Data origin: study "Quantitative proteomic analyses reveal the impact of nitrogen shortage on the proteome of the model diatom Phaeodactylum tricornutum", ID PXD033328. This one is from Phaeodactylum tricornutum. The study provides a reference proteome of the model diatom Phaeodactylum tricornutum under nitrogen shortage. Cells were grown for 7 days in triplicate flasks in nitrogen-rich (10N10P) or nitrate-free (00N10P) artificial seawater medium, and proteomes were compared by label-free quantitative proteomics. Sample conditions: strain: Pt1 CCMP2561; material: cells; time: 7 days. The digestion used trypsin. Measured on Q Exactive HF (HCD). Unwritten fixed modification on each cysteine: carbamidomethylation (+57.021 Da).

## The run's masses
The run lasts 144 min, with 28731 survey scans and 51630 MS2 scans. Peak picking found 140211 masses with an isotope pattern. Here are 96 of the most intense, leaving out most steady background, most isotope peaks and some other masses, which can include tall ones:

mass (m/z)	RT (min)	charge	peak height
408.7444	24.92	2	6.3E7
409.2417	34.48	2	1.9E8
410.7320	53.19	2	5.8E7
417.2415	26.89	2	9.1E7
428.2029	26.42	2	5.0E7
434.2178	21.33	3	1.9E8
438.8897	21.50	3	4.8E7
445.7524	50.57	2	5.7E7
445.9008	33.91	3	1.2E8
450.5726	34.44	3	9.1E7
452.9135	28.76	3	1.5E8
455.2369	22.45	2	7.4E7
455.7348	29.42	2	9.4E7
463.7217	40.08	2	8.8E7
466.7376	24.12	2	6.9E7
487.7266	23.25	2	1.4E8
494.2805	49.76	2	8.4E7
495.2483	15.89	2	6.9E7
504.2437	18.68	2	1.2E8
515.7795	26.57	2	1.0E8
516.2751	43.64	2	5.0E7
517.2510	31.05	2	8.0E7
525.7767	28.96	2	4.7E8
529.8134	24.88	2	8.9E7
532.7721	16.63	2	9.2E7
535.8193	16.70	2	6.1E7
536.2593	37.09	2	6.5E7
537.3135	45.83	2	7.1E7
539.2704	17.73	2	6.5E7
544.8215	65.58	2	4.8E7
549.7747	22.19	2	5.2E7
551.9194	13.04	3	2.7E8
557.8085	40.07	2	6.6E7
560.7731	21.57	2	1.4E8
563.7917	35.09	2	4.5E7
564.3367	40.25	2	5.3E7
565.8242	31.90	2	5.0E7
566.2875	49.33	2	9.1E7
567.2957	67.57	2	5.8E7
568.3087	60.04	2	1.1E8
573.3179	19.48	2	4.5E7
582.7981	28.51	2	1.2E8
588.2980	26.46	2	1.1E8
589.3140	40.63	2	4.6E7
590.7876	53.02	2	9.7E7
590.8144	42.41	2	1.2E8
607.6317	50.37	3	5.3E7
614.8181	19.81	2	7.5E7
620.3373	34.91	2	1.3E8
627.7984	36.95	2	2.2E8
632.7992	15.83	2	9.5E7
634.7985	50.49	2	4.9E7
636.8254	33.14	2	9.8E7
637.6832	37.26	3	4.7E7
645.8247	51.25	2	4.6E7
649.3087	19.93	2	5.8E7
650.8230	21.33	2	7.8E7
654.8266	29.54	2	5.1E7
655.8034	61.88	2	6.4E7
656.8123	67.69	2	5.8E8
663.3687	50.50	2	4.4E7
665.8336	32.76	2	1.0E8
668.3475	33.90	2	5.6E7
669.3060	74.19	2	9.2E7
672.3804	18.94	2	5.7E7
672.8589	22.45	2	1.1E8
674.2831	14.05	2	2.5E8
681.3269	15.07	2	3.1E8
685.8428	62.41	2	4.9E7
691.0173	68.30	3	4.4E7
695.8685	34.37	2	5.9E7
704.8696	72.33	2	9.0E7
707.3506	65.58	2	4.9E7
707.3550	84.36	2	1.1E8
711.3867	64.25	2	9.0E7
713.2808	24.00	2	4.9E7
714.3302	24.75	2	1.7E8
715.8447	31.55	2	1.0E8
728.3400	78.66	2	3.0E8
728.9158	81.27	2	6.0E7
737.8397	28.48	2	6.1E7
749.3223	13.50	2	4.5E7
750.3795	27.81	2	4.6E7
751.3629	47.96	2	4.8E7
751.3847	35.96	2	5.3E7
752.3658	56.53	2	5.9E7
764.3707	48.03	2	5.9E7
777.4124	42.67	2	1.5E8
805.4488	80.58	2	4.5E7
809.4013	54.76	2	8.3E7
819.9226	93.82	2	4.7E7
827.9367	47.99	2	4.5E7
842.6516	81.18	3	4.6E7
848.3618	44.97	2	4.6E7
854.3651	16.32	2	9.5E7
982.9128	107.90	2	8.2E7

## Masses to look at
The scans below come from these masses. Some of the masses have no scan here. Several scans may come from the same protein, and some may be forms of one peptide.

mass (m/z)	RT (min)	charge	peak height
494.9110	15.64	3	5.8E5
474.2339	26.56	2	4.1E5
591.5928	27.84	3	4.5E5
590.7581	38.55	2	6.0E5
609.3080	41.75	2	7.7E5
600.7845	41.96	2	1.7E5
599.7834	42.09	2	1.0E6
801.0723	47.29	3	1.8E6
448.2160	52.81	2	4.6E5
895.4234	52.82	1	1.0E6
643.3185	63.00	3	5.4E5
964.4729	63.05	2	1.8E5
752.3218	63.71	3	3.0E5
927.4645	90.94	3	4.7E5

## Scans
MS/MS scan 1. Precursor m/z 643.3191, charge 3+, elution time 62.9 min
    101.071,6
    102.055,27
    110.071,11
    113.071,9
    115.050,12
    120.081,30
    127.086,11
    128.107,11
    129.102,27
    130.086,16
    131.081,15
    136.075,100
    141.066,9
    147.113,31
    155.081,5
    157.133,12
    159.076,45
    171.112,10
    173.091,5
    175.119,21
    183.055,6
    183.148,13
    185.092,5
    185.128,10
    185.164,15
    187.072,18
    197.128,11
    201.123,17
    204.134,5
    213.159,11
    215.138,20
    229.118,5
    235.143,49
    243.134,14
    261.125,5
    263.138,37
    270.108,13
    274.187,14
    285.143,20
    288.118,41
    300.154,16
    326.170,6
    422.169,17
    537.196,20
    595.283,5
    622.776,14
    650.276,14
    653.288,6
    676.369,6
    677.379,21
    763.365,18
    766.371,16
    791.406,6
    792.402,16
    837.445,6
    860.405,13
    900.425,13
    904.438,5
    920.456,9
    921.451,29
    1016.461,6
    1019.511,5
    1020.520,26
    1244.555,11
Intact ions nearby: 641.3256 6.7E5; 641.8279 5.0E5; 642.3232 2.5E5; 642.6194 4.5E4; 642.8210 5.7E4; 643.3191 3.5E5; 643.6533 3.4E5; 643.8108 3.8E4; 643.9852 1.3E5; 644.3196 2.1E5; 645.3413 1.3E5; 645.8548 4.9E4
Candidate: TGELVALSEQHLIDCDK
Est. probability: 0.99
Source protein: Cysteine protease (PHATRDRAFT_25433, B7FSZ7)
Ion assignments:
147.113	y1+
422.169	y3+
537.196	y4+
650.276	y5+
763.365	y6+
900.425	y7+
1244.555	y10+
622.776	y10++
159.076	b2+
288.118	b3+
129.102	y1-H2O+
130.086	y1-NH3+
141.066	b2-H2O+
270.108	b3-H2O+
131.081	a2+
300.154	GEL internal
101.071	imm Q
102.055	imm E
110.071	imm H

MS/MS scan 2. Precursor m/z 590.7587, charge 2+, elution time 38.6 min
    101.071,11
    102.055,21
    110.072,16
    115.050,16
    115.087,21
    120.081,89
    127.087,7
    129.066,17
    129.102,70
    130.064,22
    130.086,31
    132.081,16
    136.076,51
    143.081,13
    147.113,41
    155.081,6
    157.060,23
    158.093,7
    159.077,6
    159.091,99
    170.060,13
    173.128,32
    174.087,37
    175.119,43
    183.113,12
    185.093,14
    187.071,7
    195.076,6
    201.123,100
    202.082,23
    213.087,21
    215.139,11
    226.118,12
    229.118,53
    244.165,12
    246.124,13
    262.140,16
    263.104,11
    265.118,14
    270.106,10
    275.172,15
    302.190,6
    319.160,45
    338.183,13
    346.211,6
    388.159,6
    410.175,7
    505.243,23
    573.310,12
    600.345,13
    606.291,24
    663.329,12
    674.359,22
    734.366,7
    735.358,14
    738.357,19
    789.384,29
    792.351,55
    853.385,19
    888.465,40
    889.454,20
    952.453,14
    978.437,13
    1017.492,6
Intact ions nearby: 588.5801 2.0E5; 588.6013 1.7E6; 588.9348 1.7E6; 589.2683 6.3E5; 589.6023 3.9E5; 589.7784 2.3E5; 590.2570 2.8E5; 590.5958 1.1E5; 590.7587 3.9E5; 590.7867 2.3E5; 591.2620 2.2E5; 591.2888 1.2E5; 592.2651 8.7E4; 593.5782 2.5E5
Candidate: NSWGETWGDK selected as M+1
Est. probability: 0.99
Source protein: Cysteine protease (PHATRDRAFT_25433, B7FSZ7)
Ion assignments:
147.113	y1+
262.140	y2+
319.160	y3+
505.243	y4+
606.291	y5+
792.351	y7+
978.437	y8+
202.082	b2+
388.159	b3+
129.102	y1-H2O+
130.086	y1-NH3+
174.087	a2+
102.055	imm E
159.091	imm W

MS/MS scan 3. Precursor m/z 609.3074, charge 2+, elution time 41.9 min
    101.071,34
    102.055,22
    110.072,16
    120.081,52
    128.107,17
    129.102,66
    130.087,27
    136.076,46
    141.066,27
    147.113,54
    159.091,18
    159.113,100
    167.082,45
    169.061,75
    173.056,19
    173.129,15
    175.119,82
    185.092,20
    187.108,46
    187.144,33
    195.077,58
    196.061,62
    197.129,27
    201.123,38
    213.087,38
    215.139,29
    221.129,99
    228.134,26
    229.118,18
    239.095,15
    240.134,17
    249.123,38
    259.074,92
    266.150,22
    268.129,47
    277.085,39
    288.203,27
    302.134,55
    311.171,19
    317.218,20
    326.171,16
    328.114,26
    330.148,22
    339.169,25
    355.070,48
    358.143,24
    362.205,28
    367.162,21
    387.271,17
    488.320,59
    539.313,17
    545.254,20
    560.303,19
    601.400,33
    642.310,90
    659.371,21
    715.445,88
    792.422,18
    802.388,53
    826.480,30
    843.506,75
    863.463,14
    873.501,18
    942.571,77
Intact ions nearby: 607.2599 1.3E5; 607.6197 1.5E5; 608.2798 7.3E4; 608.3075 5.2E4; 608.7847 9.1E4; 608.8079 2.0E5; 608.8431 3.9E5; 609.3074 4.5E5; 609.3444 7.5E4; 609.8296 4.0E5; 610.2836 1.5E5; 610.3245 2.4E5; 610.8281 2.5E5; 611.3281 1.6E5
Candidate: TFIDVPPGDEK
Est. probability: 0.99
Source protein: Cysteine protease (PHATRDRAFT_25433, B7FSZ7)
Ion assignments:
147.113	y1+
545.254	y5+
642.310	y6+
249.123	b2+
362.205	b3+
129.102	y1-H2O+
130.087	y1-NH3+
221.129	a2+
102.055	imm E
120.081	imm F
Probably co-isolated: ITETIVQDGLK (2+), giving b2+ 215.139, y3+ 317.218, y5+ 560.303, y6+ 659.371, y8+ 873.501

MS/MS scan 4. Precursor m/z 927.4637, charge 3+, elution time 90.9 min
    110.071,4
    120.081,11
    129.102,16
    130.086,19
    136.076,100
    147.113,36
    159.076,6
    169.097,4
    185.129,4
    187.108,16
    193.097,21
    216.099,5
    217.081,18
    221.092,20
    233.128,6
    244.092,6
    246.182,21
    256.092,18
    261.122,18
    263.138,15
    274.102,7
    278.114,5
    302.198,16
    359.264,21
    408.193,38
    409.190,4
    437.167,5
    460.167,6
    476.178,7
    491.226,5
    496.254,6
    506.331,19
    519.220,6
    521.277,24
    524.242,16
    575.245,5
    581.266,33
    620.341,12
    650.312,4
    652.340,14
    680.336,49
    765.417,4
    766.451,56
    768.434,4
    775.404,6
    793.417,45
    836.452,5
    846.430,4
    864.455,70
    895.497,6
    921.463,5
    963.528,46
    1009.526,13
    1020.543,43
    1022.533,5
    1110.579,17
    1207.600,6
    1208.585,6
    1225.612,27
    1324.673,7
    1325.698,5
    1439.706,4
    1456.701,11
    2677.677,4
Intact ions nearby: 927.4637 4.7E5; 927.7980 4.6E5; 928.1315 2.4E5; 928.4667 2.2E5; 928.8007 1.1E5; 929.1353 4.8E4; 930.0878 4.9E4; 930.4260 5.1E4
Candidate: ASIDHGVLAVGYGTDVDTNEPYFLVK
Est. probability: 0.95
Source protein: Cysteine protease (PHATRDRAFT_25433, B7FSZ7)
Ion assignments:
147.113	y1+
246.182	y2+
359.264	y3+
506.331	y4+
766.451	y6+
895.497	y7+
1009.526	y8+
1110.579	y9+
1225.612	y10+
1324.673	y11+
1439.706	y12+
159.076	b2+
524.242	b5+
581.266	b6+
680.336	b7+
793.417	b8+
864.455	b9+
963.528	b10+
1020.543	b11+
1456.701	b15+
129.102	y1-H2O+
130.086	y1-NH3+
1207.600	y10-H2O+
1208.585	y10-NH3+
775.404	b8-H2O+
652.340	a7+
921.463	precursor-H2O+++
185.129	LA internal
193.097	GY-CO internal
216.099	TN internal
217.081	TD internal
221.092	GY internal
233.128	PY-CO internal
244.092	NE internal
256.092	GTD-H2O internal
261.122	PY internal
274.102	GTD internal
278.114	GYG internal
408.193	PYF internal
437.167	YGTD internal
460.167	DTNE internal
521.277	PYFL internal
620.341	PYFLV internal
110.071	imm H
120.081	imm F
136.076	imm Y

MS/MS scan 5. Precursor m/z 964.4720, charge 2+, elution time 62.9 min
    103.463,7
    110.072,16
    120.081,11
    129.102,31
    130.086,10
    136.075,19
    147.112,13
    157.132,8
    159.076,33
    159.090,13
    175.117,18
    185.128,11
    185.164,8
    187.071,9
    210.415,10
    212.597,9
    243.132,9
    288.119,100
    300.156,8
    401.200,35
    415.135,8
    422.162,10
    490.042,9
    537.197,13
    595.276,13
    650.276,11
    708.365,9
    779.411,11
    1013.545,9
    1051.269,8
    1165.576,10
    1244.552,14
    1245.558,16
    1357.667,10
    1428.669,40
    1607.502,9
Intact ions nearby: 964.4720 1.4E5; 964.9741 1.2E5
The same neutral mass as scan 1, in a different charge state and at about the same time. The peaks in common include scan 1's b2+, b3+, y1+, y4+, y5+ and y10+.
Candidate: TGELVALSEQHLIDCDK
Est. probability: 0.99
Source protein: Cysteine protease (PHATRDRAFT_25433, B7FSZ7)
Ion assignments:
147.112	y1+
537.197	y4+
650.276	y5+
1244.552	y10+
1428.669	y12+
159.076	b2+
288.119	b3+
401.200	b4+
1165.576	b11+
129.102	y1-H2O+
130.086	y1-NH3+
157.132	AL-CO internal
185.128	AL internal
187.071	GE internal
243.132	EL internal
300.156	GEL internal
110.072	imm H
1245.558	y10+ 13C

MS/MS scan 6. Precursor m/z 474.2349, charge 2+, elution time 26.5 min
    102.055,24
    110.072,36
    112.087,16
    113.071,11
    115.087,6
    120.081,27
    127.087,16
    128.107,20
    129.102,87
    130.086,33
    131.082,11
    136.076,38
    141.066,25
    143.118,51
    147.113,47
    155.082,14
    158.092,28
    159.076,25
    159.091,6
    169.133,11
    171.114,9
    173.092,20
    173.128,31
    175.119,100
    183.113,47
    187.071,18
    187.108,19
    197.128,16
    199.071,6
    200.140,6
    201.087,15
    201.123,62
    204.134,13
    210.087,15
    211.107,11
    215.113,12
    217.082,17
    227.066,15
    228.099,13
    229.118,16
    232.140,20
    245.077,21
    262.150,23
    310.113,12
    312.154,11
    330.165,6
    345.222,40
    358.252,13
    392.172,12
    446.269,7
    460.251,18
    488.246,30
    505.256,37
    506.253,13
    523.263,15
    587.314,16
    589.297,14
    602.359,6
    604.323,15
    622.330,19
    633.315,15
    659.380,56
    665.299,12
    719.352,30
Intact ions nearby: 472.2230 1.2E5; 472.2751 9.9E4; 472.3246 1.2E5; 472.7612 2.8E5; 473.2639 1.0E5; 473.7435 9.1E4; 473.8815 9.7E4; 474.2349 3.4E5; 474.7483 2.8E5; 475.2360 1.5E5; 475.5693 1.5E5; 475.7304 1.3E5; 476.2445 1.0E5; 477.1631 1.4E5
Candidate: EVDVLCGR
Est. probability: 0.99
Source protein: DUF6824 domain-containing protein (PHATRDRAFT_49265, B7GA14)
Ion assignments:
175.119	y1+
232.140	y2+
392.172	y3+
505.256	y4+
604.323	y5+
719.352	y6+
229.118	b2+
158.092	y1-NH3+
215.113	y2-NH3+
211.107	b2-H2O+
102.055	a1+
201.123	a2+
112.087	imm R-NH3

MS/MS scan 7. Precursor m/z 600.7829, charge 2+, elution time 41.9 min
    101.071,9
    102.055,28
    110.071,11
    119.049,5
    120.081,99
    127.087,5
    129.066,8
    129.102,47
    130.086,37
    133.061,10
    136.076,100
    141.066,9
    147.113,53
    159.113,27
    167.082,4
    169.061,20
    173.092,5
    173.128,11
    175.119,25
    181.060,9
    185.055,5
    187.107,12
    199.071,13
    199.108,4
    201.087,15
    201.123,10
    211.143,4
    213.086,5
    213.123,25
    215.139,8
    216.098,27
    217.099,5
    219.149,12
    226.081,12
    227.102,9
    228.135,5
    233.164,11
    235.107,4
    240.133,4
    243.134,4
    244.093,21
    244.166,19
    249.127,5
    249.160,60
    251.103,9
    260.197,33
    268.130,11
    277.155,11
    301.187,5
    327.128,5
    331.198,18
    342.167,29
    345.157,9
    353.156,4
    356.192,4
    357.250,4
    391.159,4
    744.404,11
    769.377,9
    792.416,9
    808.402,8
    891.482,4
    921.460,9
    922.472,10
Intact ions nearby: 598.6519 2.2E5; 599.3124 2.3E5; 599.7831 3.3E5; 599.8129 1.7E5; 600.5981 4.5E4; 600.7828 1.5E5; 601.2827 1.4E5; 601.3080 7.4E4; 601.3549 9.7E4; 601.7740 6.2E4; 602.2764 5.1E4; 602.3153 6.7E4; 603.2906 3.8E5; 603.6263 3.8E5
Candidate: NEFGM(ox)CAILK selected as M+2
Est. probability: 0.40
Source protein: Cysteine protease (PHATRDRAFT_25433, B7FSZ7), if the peptide is right
Ion assignments:
147.113	y1+
260.197	y2+
808.402	y7+
244.093	b2+
391.159	b3+
129.102	y1-H2O+
130.086	y1-NH3+
744.404	y7-CH4SO+
226.081	b2-H2O+
216.098	a2+
345.157	CAI internal
102.055	imm E
120.081	imm F

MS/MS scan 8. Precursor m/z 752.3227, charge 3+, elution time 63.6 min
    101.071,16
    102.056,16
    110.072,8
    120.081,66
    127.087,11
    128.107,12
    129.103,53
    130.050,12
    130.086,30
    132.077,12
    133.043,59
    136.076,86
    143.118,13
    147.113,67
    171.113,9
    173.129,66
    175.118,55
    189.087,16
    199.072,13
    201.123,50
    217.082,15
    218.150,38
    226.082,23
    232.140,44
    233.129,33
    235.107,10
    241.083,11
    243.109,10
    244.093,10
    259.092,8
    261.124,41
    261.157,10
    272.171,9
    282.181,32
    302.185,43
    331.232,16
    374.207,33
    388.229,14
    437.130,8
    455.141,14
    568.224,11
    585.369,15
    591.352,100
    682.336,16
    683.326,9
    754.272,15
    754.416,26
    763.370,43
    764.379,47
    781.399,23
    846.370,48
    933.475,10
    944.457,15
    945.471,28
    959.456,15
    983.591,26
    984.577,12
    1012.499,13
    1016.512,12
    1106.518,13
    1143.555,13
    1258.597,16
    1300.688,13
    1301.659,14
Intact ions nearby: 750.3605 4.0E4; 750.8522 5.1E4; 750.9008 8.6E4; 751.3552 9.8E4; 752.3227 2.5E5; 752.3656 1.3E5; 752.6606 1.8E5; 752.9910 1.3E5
Candidate: FDM(ox)SEAGLCSEEEYPYLAK
Est. probability: 0.90
Source protein: Cysteine protease (PHATRDRAFT_25433, B7FSZ7)
Ion assignments:
147.113	y1+
218.150	y2+
331.232	y3+
591.352	y5+
754.416	y6+
1012.499	y8+
754.272	b7+
129.103	y1-H2O+
130.086	y1-NH3+
201.123	y2-NH3+
235.107	a2+
374.207	PYL internal
102.056	imm E
120.081	imm F
133.043	imm C(cam)
136.076	imm Y

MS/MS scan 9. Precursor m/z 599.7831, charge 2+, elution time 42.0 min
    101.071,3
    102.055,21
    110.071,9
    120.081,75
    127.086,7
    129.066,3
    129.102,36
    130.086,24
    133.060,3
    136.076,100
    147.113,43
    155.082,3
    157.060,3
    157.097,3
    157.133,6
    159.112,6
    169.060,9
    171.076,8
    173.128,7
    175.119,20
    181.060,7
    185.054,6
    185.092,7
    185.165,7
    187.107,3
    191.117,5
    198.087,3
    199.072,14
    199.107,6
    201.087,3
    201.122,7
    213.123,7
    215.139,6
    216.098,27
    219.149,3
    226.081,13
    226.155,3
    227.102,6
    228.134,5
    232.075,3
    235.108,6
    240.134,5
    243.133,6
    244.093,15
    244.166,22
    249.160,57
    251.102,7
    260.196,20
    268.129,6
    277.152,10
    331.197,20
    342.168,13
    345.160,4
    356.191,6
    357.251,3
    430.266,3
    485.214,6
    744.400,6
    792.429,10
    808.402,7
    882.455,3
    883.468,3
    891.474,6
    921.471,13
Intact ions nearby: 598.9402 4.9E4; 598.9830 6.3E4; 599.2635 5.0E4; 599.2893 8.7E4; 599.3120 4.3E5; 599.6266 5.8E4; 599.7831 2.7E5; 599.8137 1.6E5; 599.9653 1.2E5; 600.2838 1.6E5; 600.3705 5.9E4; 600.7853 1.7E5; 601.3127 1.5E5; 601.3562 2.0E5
Candidate: NEFGM(ox)CAILK
Est. probability: 0.90
Source protein: Cysteine protease (PHATRDRAFT_25433, B7FSZ7)
Ion assignments:
147.113	y1+
260.196	y2+
808.402	y7+
244.093	b2+
129.102	y1-H2O+
130.086	y1-NH3+
891.474	y8-CH4SO+
226.081	b2-H2O+
216.098	a2+
345.160	CAI internal
102.055	imm E
120.081	imm F

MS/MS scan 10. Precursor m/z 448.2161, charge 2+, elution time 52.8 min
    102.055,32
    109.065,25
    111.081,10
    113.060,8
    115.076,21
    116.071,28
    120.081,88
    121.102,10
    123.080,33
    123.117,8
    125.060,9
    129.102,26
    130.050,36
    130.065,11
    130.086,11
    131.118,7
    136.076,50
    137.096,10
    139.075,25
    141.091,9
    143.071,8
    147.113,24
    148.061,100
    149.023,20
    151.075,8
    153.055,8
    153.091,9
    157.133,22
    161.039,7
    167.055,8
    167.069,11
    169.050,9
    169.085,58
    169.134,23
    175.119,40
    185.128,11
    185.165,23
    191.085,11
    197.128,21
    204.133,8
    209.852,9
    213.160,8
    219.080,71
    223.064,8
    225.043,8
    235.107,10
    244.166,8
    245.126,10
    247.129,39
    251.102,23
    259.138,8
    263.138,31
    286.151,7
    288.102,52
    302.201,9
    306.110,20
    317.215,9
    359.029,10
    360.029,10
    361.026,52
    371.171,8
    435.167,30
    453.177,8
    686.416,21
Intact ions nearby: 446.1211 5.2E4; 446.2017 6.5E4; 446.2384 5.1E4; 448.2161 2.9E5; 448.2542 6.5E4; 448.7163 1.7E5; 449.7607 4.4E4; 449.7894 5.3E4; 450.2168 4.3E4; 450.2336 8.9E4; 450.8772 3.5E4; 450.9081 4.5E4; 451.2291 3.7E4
Candidate: M(ox)ASFPVVE
Est. probability: 0.99
Source protein: Cysteine protease (PHATRDRAFT_25433, B7FSZ7)
Ion assignments:
148.061	y1+
247.129	y2+
219.080	b2+
306.110	b3+
453.177	b4+
130.050	y1-H2O+
288.102	b3-H2O+
435.167	b4-H2O+
191.085	a2+
102.055	imm E
120.081	imm F

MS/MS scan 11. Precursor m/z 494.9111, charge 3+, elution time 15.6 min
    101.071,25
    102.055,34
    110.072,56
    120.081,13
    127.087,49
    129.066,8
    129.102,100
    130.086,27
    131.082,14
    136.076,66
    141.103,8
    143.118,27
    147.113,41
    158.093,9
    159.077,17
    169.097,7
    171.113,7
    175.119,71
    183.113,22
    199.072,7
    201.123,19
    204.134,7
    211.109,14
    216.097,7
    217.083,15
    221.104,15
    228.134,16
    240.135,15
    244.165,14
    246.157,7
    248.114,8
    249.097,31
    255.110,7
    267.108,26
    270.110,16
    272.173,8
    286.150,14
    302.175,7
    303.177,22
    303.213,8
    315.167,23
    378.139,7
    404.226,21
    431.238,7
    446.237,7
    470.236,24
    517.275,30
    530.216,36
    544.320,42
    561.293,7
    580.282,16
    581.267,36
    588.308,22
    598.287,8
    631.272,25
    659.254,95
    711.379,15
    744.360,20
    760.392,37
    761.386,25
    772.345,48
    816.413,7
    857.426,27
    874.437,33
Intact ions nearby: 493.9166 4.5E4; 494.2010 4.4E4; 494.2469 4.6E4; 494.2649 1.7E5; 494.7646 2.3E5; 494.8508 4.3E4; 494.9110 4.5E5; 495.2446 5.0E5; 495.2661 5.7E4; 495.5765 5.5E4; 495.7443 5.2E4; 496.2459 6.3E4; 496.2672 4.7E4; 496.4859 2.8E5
Candidate: DREEELIQHEGK
Est. probability: 0.99
Source protein: DUF6824 domain-containing protein (PHATRDRAFT_49265, B7GA14)
Ion assignments:
147.113	y1+
204.134	y2+
470.236	y4+
598.287	y5+
711.379	y6+
530.216	b4+
659.254	b5+
772.345	b6+
129.102	y1-H2O+
130.086	y1-NH3+
315.167	y3-H2O+
580.282	y5-H2O+
581.267	y5-NH3+
404.226	y7-NH3++
255.110	b2-NH3+
631.272	a5+
101.071	imm Q
102.055	imm E
110.072	imm H

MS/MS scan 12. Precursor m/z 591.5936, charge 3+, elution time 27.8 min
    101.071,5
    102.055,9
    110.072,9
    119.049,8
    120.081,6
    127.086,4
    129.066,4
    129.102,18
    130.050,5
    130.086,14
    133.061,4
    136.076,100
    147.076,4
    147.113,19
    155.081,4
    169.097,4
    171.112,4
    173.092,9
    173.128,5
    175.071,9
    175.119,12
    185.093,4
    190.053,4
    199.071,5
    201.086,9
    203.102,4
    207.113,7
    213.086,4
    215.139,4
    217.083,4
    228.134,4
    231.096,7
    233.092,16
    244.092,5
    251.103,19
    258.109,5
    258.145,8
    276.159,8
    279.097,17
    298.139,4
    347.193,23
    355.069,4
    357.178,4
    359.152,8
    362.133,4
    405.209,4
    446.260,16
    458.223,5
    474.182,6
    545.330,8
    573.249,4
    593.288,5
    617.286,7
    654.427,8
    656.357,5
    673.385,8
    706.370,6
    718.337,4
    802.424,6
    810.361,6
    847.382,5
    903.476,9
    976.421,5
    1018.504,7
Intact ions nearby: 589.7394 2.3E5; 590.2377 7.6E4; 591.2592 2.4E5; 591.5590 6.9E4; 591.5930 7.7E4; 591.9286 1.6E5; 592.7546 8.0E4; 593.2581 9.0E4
Candidate: DSLLDDHEETPDETR selected as M+1
Est. probability: 0.90
Source protein: DUF6824 domain-containing protein (PHATRDRAFT_49265, B7GA14)
Ion assignments:
175.119	y1+
405.209	y3+
617.286	y5+
718.337	y6+
847.382	y7+
976.421	y8+
298.139	b3-H2O+
175.071	a2+
102.055	imm E
110.072	imm H

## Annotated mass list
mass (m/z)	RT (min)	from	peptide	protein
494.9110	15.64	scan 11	DREEELIQHEGK	DUF6824 domain-containing protein (B7GA14)
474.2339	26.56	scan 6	EVDVLCGR	DUF6824 domain-containing protein (B7GA14)
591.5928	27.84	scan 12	DSLLDDHEETPDETR selected as M+1	DUF6824 domain-containing protein (B7GA14)
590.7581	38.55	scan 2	NSWGETWGDK selected as M+1	Cysteine protease (B7FSZ7)
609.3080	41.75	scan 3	TFIDVPPGDEK	Cysteine protease (B7FSZ7)
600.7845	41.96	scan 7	NEFGM(ox)CAILK selected as M+2 (only a guess)	Cysteine protease (B7FSZ7), if the peptide is right
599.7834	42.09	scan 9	NEFGM(ox)CAILK	Cysteine protease (B7FSZ7)
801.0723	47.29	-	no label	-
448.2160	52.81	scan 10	M(ox)ASFPVVE	Cysteine protease (B7FSZ7)
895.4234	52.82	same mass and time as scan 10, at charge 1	M(ox)ASFPVVE	Cysteine protease (B7FSZ7)
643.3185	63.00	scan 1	TGELVALSEQHLIDCDK	Cysteine protease (B7FSZ7)
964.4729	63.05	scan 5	TGELVALSEQHLIDCDK	Cysteine protease (B7FSZ7)
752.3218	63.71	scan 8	FDM(ox)SEAGLCSEEEYPYLAK	Cysteine protease (B7FSZ7)
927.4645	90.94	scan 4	ASIDHGVLAVGYGTDVDTNEPYFLVK	Cysteine protease (B7FSZ7)

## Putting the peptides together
- Scans 1, 2, 3, 4, 5, 8, 9 and 10: 7 peptides of Cysteine protease (PHATRDRAFT_25433, B7FSZ7). These scans cover residues 179-195, 211-229, 248-258, 297-332 and 343-360 of its 360 residues. Scan 7 may belong here too.
- Scans 6, 11 and 12: 3 peptides of DUF6824 domain-containing protein (PHATRDRAFT_49265, B7GA14). These scans cover residues 21-28, 108-119 and 592-606 of its 616 residues.